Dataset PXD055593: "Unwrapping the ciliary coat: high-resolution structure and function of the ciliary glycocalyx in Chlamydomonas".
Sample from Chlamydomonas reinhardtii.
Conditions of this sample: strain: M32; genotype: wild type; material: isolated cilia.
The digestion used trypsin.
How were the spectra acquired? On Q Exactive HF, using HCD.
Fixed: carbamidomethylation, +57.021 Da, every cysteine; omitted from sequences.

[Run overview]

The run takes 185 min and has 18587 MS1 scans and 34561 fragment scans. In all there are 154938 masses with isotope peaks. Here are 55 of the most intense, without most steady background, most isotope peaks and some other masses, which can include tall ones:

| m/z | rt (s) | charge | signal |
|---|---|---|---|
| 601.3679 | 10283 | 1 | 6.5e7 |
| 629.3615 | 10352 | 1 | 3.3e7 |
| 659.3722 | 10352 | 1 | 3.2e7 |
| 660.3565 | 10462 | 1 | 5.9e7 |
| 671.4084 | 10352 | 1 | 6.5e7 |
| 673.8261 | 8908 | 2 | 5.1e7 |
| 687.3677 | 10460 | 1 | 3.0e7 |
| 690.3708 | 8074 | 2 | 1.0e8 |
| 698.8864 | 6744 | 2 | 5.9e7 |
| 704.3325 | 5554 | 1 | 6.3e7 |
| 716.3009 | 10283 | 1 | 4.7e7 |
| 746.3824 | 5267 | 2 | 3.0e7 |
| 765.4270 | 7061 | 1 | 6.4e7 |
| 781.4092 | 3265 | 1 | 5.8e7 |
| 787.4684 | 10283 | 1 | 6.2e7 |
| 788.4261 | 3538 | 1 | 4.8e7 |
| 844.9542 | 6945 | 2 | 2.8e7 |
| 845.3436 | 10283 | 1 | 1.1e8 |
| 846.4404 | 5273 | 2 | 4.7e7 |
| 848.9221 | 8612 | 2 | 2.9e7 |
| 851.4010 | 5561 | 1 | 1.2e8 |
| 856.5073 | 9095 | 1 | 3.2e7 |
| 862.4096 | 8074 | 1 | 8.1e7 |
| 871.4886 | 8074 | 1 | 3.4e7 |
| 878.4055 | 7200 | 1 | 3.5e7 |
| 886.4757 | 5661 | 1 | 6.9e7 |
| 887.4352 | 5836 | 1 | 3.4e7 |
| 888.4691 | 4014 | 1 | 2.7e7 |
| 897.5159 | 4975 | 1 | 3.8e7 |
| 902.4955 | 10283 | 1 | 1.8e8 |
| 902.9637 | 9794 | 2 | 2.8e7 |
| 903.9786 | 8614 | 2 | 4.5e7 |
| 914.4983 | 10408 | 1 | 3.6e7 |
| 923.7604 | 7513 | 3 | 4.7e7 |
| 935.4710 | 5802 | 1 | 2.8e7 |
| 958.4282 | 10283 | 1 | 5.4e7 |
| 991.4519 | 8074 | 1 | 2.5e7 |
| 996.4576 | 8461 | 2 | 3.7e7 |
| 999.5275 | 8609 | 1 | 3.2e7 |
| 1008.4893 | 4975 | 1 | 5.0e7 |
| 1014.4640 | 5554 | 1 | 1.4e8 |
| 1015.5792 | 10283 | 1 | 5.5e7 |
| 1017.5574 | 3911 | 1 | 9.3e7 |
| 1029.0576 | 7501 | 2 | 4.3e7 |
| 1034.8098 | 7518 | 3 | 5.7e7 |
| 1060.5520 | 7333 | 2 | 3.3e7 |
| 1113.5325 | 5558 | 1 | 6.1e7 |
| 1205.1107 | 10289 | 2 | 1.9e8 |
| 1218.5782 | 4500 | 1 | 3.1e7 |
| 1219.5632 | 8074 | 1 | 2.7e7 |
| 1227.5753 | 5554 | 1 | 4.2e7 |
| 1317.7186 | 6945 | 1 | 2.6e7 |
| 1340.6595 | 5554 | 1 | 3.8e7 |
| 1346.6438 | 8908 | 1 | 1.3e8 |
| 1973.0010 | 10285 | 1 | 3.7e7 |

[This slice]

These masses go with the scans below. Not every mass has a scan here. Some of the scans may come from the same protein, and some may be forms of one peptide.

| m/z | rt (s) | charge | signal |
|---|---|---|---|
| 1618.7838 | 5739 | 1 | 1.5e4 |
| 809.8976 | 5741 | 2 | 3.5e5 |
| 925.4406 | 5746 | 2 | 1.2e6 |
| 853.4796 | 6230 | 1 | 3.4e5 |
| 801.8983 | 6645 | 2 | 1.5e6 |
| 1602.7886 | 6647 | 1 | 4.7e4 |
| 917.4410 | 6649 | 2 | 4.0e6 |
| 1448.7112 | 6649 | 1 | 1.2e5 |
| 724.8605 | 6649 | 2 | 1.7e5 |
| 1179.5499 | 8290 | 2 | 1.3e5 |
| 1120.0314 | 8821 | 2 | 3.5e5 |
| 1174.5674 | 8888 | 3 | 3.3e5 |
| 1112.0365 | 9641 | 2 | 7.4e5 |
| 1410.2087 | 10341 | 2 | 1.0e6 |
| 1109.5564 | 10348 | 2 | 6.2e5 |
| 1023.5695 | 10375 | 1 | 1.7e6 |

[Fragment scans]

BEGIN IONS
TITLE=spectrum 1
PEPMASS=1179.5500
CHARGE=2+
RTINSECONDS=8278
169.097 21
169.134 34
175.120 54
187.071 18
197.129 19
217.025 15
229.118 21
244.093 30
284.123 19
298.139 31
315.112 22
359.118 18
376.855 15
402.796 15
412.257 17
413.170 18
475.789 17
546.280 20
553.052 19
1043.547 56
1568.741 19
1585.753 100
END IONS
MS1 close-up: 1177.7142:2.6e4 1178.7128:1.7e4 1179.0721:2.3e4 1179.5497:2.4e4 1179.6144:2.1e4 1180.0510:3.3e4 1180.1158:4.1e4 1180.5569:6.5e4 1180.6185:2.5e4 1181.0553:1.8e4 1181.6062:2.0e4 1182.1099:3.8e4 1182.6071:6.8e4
Sequences that fit:
1. GDADLDSVPGCLDAVNNVGGWAR (confidence 0.90)
Protein: Flagellar radial spoke protein 5 (RSP5, Q27YU7)
Peak annotations:
  169.134 VP-CO internal
  175.120 y1
  187.071 DA internal
  197.129 VP internal
  229.118 DL internal
  244.093 b3
  315.112 PGC internal
  359.118 b4
  546.280 y5
  1043.547 y10
  1568.741 y15-NH3
  1585.753 y15

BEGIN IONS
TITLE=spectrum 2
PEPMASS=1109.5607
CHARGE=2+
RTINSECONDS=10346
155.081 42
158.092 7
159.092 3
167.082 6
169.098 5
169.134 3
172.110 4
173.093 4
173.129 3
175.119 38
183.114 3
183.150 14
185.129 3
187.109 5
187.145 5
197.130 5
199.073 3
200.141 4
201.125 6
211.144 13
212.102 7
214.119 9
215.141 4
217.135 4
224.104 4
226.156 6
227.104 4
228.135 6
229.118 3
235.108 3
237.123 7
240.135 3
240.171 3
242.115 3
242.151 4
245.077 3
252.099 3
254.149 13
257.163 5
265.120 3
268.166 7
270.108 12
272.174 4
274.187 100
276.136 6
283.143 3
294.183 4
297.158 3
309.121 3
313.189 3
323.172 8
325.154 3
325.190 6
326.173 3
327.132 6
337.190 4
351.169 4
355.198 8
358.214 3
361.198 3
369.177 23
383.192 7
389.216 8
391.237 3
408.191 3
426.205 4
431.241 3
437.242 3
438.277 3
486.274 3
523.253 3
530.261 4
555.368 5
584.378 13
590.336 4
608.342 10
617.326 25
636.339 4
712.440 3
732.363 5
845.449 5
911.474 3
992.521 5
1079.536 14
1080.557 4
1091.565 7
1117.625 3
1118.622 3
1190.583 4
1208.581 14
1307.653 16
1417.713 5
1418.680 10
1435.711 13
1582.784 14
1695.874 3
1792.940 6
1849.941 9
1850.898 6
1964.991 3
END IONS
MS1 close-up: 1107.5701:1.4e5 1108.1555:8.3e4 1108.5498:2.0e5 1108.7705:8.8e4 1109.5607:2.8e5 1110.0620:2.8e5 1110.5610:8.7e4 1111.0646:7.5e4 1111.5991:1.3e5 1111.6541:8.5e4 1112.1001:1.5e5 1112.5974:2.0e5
Sequences that fit:
1. PGVDGPLFQVESFLDVEDVR (confidence 0.99)
Protein: Flagellar radial spoke protein 5 (RSP5, Q27YU7)
Peak annotations:
  155.081 b2
  158.092 y1-NH3
  175.119 y1
  183.150 PL-CO internal
  200.141 QV-CO internal
  201.125 VE-CO internal
  211.144 PL internal
  226.156 a3
  228.135 QV internal
  229.118 VE internal
  235.108 SF internal
  245.077 ED internal
  254.149 b3
  257.163 y2-NH3
  268.166 GPL internal
  270.108 DGP internal
  274.187 y2
  276.136 FQ internal
  351.169 b4-H2O
  358.214 PLF internal
  369.177 b4
  383.192 DGPL internal
  389.216 y3
  408.191 b5-H2O
  426.205 b5
  486.274 PLFQ internal
  523.253 b6
  608.342 a7
  617.326 y5
  636.339 b7
  732.363 y6
  845.449 y7
  911.474 b9
  992.521 y8
  1079.536 y9
  1190.583 y10-H2O
  1208.581 y10
  1307.653 y11
  1417.713 y12-H2O
  1418.680 y12-NH3
  1435.711 y12
  1582.784 y13
  1695.874 y14
  1792.940 y15
  1849.941 y16
  1964.991 y17

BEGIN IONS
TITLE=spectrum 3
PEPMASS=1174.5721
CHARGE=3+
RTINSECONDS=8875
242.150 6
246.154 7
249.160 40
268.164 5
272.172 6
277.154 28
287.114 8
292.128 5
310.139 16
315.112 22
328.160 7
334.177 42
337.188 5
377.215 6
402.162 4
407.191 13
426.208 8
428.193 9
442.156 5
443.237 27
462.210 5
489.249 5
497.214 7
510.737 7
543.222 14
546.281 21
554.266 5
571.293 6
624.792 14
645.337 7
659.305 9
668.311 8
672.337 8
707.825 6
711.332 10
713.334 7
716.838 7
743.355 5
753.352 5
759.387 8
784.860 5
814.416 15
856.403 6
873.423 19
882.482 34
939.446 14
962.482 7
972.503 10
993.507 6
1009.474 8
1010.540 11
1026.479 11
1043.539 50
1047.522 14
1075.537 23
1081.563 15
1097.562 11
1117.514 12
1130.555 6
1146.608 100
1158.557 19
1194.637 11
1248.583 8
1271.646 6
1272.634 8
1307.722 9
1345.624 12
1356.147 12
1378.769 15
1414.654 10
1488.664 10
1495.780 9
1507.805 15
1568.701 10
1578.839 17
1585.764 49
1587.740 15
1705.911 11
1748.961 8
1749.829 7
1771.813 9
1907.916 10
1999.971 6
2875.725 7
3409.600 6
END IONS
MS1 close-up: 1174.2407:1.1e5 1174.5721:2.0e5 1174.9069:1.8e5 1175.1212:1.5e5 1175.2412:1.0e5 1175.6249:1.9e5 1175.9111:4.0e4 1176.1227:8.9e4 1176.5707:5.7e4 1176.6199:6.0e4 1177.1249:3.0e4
Sequences that fit:
1. YLGAPPPDPVRGDADLDSVPGCLDAVNNVGGWAR with an M+1 precursor (confidence 0.90)
Protein: Flagellar radial spoke protein 5 (RSP5, Q27YU7)
Peak annotations:
  242.150 LGA internal
  246.154 y2
  249.160 a2
  277.154 b2
  310.139 PPD internal
  315.112 PGC internal
  328.160 VNN internal
  334.177 b3
  407.191 PPPD internal
  428.193 PGCL internal
  489.249 y4
  543.222 PGCLD internal
  546.281 y5
  645.337 y6
  707.825 y13-NH3 2+
  759.387 y7
  784.860 y15-NH3 2+
  856.403 y8-NH3
  873.423 y8
  972.503 y9
  1043.539 y10
  1146.608 b11-NH3
  1158.557 y11
  1248.583 y24-H2O 2+
  1271.646 y12
  1414.654 y13-NH3
  1568.701 y15-NH3
  1585.764 y15
  1749.829 b17
  1999.971 y19

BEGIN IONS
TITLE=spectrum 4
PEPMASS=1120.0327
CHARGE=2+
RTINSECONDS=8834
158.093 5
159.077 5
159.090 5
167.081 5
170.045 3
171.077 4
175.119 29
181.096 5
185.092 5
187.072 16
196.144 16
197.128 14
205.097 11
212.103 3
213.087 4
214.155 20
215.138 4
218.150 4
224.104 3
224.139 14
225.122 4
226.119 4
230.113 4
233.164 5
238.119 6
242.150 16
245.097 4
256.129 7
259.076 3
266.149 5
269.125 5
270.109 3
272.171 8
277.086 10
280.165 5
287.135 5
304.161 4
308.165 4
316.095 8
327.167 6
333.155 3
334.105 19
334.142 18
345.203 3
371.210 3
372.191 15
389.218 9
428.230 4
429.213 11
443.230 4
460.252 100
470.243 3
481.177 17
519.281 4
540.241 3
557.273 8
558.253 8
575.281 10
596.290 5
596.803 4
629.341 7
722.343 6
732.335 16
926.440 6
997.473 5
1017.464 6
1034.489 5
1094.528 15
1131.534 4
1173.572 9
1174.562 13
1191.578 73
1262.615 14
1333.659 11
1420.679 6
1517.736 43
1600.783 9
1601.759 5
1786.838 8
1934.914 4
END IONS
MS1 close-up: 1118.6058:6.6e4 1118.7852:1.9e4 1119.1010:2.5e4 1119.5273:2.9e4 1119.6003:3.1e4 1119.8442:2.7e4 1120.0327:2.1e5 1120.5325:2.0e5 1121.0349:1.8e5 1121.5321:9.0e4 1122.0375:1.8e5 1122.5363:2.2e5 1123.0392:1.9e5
Sequences that fit:
1. QLFGEM[Oxidation]PSAAPPAGFFDGVER (confidence 0.98)
Protein: Flagellar radial spoke protein 5 (RSP5, Q27YU7)
Peak annotations:
  158.093 y1-NH3
  159.077 SA internal
  167.081 PS-H2O internal
  175.119 y1
  185.092 PS internal
  187.072 GE internal
  205.097 FG internal
  212.103 SAA-H2O internal
  214.155 a2
  224.139 b2-H2O
  225.122 b2-NH3
  226.119 PAG internal
  230.113 SAA internal
  238.119 PSA-H2O internal
  242.150 b2
  245.097 M[Oxidation]P internal
  256.129 PSA internal
  259.076 EM[Oxidation]-H2O internal
  266.149 APP internal
  277.086 EM[Oxidation] internal
  287.135 y2-NH3
  304.161 y2
  316.095 GEM[Oxidation]-H2O internal
  327.167 PSAA internal
  334.105 GEM[Oxidation] internal
  334.142 FGE internal
  371.210 b3-H2O
  372.191 b3-NH3
  389.218 b3
  428.230 b4-H2O
  429.213 b4-NH3
  443.230 y4-NH3
  460.252 y4
  470.243 PPAGF internal
  481.177 FGEM[Oxidation] internal
  557.273 b5-H2O
  558.253 b5-NH3
  575.281 b5
  596.290 y11 2+
  722.343 y6
  926.440 y8
  997.473 y9
  1094.528 y10
  1173.572 y11-H2O
  1174.562 y11-NH3
  1191.578 y11
  1262.615 y12
  1333.659 y13
  1420.679 y14
  1600.783 y16-CH4SO
  1786.838 y18-CH4SO

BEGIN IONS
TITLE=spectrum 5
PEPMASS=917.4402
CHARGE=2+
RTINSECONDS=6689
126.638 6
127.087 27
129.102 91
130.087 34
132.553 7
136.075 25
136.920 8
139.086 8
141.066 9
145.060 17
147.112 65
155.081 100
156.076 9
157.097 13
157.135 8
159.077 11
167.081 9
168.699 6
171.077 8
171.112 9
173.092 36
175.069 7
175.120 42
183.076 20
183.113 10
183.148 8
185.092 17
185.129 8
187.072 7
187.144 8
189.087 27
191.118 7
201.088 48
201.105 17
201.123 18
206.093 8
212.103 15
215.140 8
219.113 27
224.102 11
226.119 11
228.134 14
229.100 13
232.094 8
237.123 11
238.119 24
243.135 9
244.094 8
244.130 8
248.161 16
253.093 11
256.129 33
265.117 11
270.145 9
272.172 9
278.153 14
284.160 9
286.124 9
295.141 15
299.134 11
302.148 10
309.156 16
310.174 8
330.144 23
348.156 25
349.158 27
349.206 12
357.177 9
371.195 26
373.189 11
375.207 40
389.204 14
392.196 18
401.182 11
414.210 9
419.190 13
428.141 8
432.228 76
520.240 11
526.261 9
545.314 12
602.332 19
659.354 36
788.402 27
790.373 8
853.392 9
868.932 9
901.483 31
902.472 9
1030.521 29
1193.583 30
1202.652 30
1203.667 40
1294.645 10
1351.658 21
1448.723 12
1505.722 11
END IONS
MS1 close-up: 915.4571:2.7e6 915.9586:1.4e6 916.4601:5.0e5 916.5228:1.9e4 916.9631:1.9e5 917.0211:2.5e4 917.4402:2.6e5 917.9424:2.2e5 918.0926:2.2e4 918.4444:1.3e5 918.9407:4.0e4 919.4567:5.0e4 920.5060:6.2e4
Sequences that fit:
1. SGSPGPGTYELEGGLGPMK (confidence 0.99)
Protein: Uncharacterized protein (CHLRE_06g261900v5, A8HXB8)
Peak annotations:
  129.102 y1-H2O
  130.087 y1-NH3
  136.075 imm. Y
  145.060 b2
  147.112 y1
  212.103 GPG internal
  228.134 GGL internal
  232.094 b3
  238.119 PGT-H2O internal
  244.094 EGG internal
  256.129 PGT internal
  278.153 y2
  286.124 GPM internal
  299.134 GSPG internal
  309.156 PGPG internal
  357.177 LEGG internal
  375.207 y3
  419.190 PGTY internal
  432.228 y4
  545.314 y5
  602.332 y6
  659.354 y7
  788.402 y8
  901.483 y9
  1030.521 y10
  1193.583 y11
  1294.645 y12
  1351.658 y13
  1448.723 y14
  1505.722 y15

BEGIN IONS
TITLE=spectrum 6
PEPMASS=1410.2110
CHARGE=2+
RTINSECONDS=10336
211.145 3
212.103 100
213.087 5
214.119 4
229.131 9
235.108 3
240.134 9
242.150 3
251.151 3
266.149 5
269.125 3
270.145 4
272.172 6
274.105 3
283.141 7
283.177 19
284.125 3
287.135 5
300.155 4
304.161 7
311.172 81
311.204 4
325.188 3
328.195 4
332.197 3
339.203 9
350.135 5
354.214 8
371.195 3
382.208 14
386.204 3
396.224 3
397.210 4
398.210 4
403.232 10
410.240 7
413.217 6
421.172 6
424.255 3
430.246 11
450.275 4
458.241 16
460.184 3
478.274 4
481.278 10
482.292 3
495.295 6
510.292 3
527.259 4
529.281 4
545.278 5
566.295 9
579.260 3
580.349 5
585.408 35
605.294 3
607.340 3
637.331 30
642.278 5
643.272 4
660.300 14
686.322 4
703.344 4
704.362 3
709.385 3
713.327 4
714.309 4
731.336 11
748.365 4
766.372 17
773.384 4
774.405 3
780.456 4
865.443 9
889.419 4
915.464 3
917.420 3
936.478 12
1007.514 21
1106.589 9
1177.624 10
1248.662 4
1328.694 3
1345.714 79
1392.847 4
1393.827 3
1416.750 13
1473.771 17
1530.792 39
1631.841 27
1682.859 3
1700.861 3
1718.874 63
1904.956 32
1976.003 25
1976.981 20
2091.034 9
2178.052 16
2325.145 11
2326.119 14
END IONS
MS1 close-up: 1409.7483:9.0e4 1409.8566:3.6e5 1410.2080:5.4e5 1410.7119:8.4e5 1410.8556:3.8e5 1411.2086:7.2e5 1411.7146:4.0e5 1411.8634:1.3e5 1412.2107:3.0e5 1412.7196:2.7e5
Sequences that fit:
1. LAPNVFSDAWSTGGAPAAVAAVEAYVER (confidence 0.99)
Protein: Flagellar radial spoke protein 5 (RSP5, Q27YU7)
Peak annotations:
  212.103 PN internal
  214.119 NV internal
  235.108 FS internal
  240.134 APA internal
  242.150 AAV internal
  274.105 SDA internal
  283.141 APN internal
  287.135 y2-NH3
  300.155 AVE internal
  304.161 y2
  311.172 PNV internal
  339.203 PAAV internal
  350.135 FSD internal
  371.195 AAVE internal
  382.208 APNV internal
  386.204 y3-NH3
  396.224 b4
  403.232 y3
  410.240 PAAVA internal
  421.172 FSDA internal
  458.241 PNVF internal
  460.184 SDAW internal
  481.278 PAAVAA internal
  495.295 b5
  566.295 y4
  637.331 y5
  660.300 PNVFSD internal
  748.365 y6-H2O
  766.372 y6
  865.443 y7
  915.464 b9
  936.478 y8
  1007.514 y9
  1106.589 y10
  1177.624 y11
  1248.662 y12
  1328.694 y13-NH3
  1345.714 y13
  1416.750 y14
  1473.771 y15
  1530.792 y16
  1631.841 y17
  1700.861 y18-H2O
  1718.874 y18
  1904.956 y19
  1976.003 y20
  2091.034 y21
  2178.052 y22

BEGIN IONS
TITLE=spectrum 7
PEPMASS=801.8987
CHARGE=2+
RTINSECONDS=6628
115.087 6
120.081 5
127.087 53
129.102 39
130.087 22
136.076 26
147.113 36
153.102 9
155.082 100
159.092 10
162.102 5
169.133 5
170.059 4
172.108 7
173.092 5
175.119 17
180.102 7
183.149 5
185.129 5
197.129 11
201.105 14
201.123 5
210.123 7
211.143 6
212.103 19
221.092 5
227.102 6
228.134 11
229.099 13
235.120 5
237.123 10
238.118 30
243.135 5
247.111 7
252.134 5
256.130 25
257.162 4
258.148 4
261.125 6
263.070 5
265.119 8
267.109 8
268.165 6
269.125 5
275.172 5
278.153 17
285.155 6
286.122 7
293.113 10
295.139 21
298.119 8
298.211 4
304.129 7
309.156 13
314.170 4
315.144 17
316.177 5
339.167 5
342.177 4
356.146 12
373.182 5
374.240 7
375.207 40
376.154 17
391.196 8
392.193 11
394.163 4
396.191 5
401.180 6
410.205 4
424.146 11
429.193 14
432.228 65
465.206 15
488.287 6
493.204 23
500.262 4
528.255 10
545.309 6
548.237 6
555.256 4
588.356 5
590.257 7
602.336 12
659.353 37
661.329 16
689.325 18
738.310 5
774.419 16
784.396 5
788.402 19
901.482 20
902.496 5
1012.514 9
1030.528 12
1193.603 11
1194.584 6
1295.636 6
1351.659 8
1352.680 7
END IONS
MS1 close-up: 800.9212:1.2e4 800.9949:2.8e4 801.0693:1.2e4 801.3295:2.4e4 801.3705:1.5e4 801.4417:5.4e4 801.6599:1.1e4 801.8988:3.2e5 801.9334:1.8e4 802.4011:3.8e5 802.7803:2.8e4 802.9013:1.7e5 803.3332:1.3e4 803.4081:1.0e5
Relative to scan 5, the neutral mass is about 231.08 Da lighter. The peaks in common include that scan's y5, y6, y7, y8, y9, y10, y11 and y13.
Sequences that fit:
1. PGPGTYELEGGLGPMK (confidence 0.99)
Protein: Uncharacterized protein (CHLRE_06g261900v5, A8HXB8)
Peak annotations:
  127.087 a2
  129.102 y1-H2O
  130.087 y1-NH3
  136.076 imm. Y
  147.113 y1
  155.082 b2
  201.105 PM-CO internal
  212.103 GPG internal
  228.134 GGL internal
  229.099 PM internal
  237.123 TY-CO internal
  238.118 PGT-H2O internal
  243.135 EL internal
  252.134 b3
  256.130 PGT internal
  261.125 y2-NH3
  265.119 TY internal
  268.165 LGP internal
  278.153 y2
  285.155 GGLG internal
  286.122 GPM internal
  293.113 YE internal
  309.156 b4
  375.207 y3
  392.193 b5-H2O
  394.163 TYE internal
  410.205 b5
  432.228 y4
  545.309 y5
  548.237 PGTYE internal
  555.256 b6-H2O
  602.336 y6
  659.353 y7
  788.402 y8
  901.482 y9
  1012.514 y10-H2O
  1030.528 y10
  1193.603 y11
  1351.659 y13

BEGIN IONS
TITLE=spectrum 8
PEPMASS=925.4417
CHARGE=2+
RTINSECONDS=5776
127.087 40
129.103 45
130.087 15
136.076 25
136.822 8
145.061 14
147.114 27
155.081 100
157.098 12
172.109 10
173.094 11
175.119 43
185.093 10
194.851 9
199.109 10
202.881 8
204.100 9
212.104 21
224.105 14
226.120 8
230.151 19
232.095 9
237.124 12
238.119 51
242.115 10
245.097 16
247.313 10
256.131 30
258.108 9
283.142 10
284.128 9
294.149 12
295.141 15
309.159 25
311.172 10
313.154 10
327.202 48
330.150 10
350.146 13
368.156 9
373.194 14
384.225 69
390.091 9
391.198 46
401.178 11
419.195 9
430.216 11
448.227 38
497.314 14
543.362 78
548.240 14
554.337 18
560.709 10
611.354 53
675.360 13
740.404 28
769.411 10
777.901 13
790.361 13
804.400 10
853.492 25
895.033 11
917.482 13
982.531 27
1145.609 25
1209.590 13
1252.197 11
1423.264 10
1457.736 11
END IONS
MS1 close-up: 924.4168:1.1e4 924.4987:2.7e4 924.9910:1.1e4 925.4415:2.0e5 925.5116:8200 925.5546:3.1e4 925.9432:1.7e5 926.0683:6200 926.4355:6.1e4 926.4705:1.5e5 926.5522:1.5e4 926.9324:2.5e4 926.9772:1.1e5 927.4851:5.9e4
Against scan 5, this peptide measures about 16.00 Da heavier. Shared peaks include that scan's b2, b3 and y1. Shifted by that mass: that scan's y2 to 294.149, y4 to 448.227, y7 to 675.360, y8 to 804.400, y9 to 917.482.
Sequences that fit:
1. SGSPGPGTYELEGGLGPM[Oxidation]K (confidence 0.99)
Protein: Uncharacterized protein (CHLRE_06g261900v5, A8HXB8)
Peak annotations:
  129.103 y1-H2O
  130.087 y1-NH3
  136.076 imm. Y
  145.061 b2
  147.114 y1
  204.100 a3
  230.151 y2-CH4SO
  232.095 b3
  294.149 y2
  327.202 y3-CH4SO
  368.156 b5-H2O
  373.194 y3-H2O
  384.225 y4-CH4SO
  391.198 y3
  430.216 y4-H2O
  448.227 y4
  497.314 y5-CH4SO
  554.337 y6-CH4SO
  611.354 y7-CH4SO
  675.360 y7
  804.400 y8
  917.482 y9
  982.531 y10-CH4SO
  1209.590 y11
  1457.736 y15-CH4SO

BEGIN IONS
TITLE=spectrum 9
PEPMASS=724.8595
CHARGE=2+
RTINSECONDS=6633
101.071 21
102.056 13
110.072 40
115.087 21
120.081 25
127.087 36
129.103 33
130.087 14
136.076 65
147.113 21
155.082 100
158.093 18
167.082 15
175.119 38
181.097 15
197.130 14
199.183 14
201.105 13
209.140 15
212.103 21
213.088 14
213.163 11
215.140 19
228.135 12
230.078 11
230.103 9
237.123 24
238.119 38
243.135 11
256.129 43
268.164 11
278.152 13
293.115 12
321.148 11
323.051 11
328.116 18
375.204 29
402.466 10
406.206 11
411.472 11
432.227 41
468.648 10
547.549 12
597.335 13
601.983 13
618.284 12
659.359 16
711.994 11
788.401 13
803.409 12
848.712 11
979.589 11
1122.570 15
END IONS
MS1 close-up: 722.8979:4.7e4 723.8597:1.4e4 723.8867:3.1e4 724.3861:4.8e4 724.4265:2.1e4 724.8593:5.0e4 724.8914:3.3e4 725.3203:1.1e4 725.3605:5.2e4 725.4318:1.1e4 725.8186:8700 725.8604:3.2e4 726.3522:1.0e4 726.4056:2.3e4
Relative to scan 7, this peptide measures about 154.08 Da lighter. Recurring here: scan 7's b2, y1, y2, y3, y4, y7 and y8. Shifted by that mass: scan 7's b5 to 256.129 (b3 here).
Sequences that fit:
1. PGTYELEGGLGPMK (confidence 0.99)
Protein: Uncharacterized protein (CHLRE_06g261900v5, A8HXB8)
Peak annotations:
  102.056 imm. E
  127.087 a2
  129.103 y1-H2O
  130.087 y1-NH3
  136.076 imm. Y
  147.113 y1
  155.082 b2
  215.140 EL-CO internal
  228.135 a3
  238.119 b3-H2O
  243.135 EL internal
  256.129 b3
  268.164 LGP internal
  278.152 y2
  293.115 YE internal
  375.204 y3
  432.227 y4
  659.359 y7
  788.401 y8

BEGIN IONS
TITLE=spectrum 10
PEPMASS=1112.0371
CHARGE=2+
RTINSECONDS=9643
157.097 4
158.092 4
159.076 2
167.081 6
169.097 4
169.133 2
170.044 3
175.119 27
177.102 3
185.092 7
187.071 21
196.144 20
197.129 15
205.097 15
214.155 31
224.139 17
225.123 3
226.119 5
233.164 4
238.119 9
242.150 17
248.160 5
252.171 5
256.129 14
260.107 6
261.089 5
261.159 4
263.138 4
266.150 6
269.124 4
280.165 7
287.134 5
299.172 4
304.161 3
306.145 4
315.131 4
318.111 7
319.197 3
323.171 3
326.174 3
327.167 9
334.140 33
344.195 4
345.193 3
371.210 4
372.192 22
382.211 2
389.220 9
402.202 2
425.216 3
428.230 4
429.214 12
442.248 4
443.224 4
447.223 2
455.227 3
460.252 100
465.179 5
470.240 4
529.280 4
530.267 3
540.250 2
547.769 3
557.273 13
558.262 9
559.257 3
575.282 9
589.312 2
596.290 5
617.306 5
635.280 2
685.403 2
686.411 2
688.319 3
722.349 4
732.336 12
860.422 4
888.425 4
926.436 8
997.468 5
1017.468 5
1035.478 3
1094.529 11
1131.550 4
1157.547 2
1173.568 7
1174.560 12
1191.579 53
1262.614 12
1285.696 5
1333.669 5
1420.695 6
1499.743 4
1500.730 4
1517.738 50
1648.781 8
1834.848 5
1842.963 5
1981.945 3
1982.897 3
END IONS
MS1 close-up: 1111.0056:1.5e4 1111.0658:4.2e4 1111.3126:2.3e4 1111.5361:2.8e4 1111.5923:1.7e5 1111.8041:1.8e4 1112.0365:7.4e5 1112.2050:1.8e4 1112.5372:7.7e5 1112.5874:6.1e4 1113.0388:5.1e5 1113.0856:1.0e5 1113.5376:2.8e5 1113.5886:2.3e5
Compared with scan 4, the neutral mass is about 15.99 Da lighter. Shared peaks include scan 4's y8, y9, y10, y11, y11 2+, y12, y13 and y14.
Sequences that fit:
1. QLFGEMPSAAPPAGFFDGVER (confidence 0.99)
Protein: Flagellar radial spoke protein 5 (RSP5, Q27YU7)
Peak annotations:
  157.097 GV internal
  158.092 y1-NH3
  159.076 SA internal
  167.081 PS-H2O internal
  169.097 AP internal
  175.119 y1
  177.102 FG-CO internal
  185.092 PS internal
  187.071 GE internal
  205.097 FG internal
  214.155 a2
  224.139 b2-H2O
  225.123 b2-NH3
  226.119 PAG internal
  233.164 LF-CO internal
  238.119 PSA-H2O internal
  242.150 b2
  256.129 PSA internal
  261.089 EM internal
  261.159 LF internal
  266.150 APP internal
  287.134 y2-NH3
  304.161 y2
  318.111 GEM internal
  323.171 PPAG internal
  327.167 PSAA internal
  334.140 FGE internal
  371.210 b3-H2O
  372.192 b3-NH3
  389.220 b3
  428.230 b4-H2O
  429.214 b4-NH3
  443.224 y4-NH3
  447.223 LFGE internal
  460.252 y4
  465.179 FGEM internal
  470.240 PPAGF internal
  547.769 y10 2+
  557.273 b5-H2O
  558.262 b5-NH3
  575.282 b5
  596.290 y11 2+
  617.306 PPAGFF internal
  635.280 PAGFFD internal
  688.319 b6-H2O
  722.349 y6
  926.436 y8
  997.468 y9
  1094.529 y10
  1173.568 y11-H2O
  1174.560 y11-NH3
  1191.579 y11
  1262.614 y12
  1333.669 y13
  1420.695 y14
  1499.743 y15-H2O
  1500.730 y15-NH3
  1517.738 y15
  1648.781 b16
  1834.848 y18

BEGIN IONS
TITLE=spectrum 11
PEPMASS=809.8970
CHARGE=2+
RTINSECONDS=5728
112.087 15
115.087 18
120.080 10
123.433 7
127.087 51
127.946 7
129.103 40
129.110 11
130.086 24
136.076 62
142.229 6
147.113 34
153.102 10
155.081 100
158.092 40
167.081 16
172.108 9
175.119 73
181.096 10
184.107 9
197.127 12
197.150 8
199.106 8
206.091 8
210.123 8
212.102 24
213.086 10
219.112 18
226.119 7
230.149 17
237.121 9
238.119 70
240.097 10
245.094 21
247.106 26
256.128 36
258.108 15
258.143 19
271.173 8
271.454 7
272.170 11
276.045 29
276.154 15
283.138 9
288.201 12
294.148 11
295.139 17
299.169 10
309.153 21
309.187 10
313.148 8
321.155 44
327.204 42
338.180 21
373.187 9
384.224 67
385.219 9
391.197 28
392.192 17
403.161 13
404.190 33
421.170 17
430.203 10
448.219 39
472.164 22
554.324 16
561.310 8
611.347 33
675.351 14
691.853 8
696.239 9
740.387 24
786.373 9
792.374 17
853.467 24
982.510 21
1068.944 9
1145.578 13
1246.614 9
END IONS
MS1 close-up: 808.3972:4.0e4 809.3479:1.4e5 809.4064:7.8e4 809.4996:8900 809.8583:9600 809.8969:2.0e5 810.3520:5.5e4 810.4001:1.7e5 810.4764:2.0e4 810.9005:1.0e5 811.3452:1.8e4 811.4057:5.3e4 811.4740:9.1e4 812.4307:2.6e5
Compared with scan 7, the neutral mass is about 16.00 Da heavier. The peaks in common include that scan's b2, b4 and y1. Shifted by that mass: that scan's y2 to 294.148, y3 to 391.197, y4 to 448.219, y5 to 561.310, y7 to 675.351.
Sequences that fit:
1. PGPGTYELEGGLGPM[Oxidation]K (confidence 0.99)
Protein: Uncharacterized protein (CHLRE_06g261900v5, A8HXB8)
Peak annotations:
  127.087 a2
  129.103 y1-H2O
  130.086 y1-NH3
  136.076 imm. Y
  147.113 y1
  155.081 b2
  212.102 GPG internal
  230.149 y2-CH4SO
  238.119 PGT-H2O internal
  256.128 PGT internal
  294.148 y2
  309.153 b4
  313.148 GPGT internal
  327.204 y3-CH4SO
  373.187 y3-H2O
  384.224 y4-CH4SO
  391.197 y3
  392.192 b5-H2O
  448.219 y4
  561.310 y5
  611.347 y7-CH4SO
  675.351 y7
  786.373 y8-H2O
  1145.578 y11-CH4SO

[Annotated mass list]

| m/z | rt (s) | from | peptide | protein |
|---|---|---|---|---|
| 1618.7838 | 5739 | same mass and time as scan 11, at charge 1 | PGPGTYELEGGLGPM[Oxidation]K | Uncharacterized protein (A8HXB8) |
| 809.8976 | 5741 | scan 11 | PGPGTYELEGGLGPM[Oxidation]K | Uncharacterized protein (A8HXB8) |
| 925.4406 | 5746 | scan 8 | SGSPGPGTYELEGGLGPM[Oxidation]K | Uncharacterized protein (A8HXB8) |
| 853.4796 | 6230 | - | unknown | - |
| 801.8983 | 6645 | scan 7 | PGPGTYELEGGLGPMK | Uncharacterized protein (A8HXB8) |
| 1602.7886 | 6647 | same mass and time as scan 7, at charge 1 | PGPGTYELEGGLGPMK | Uncharacterized protein (A8HXB8) |
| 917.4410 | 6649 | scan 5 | SGSPGPGTYELEGGLGPMK | Uncharacterized protein (A8HXB8) |
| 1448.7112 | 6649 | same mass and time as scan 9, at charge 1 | PGTYELEGGLGPMK | Uncharacterized protein (A8HXB8) |
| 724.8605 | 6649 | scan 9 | PGTYELEGGLGPMK | Uncharacterized protein (A8HXB8) |
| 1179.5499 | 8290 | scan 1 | GDADLDSVPGCLDAVNNVGGWAR | RSP5 |
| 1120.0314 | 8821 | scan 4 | QLFGEM[Oxidation]PSAAPPAGFFDGVER | RSP5 |
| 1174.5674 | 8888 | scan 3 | YLGAPPPDPVRGDADLDSVPGCLDAVNNVGGWAR with an M+1 precursor | RSP5 |
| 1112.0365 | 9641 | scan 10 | QLFGEMPSAAPPAGFFDGVER | RSP5 |
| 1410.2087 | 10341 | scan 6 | LAPNVFSDAWSTGGAPAAVAAVEAYVER | RSP5 |
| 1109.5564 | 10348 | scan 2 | PGVDGPLFQVESFLDVEDVR | RSP5 |
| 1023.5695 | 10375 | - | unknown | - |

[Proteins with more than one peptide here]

- Scans 1, 2, 3, 4, 6 and 10: 5 peptides of Flagellar radial spoke protein 5 (RSP5, Q27YU7). These scans cover residues 192-212, 236-263, 397-430 and 493-512 of its 527 residues.
- Scans 5, 7, 8, 9 and 11: 3 peptides of Uncharacterized protein (CHLRE_06g261900v5, A8HXB8). These scans cover residues 95-113 of its 297 residues.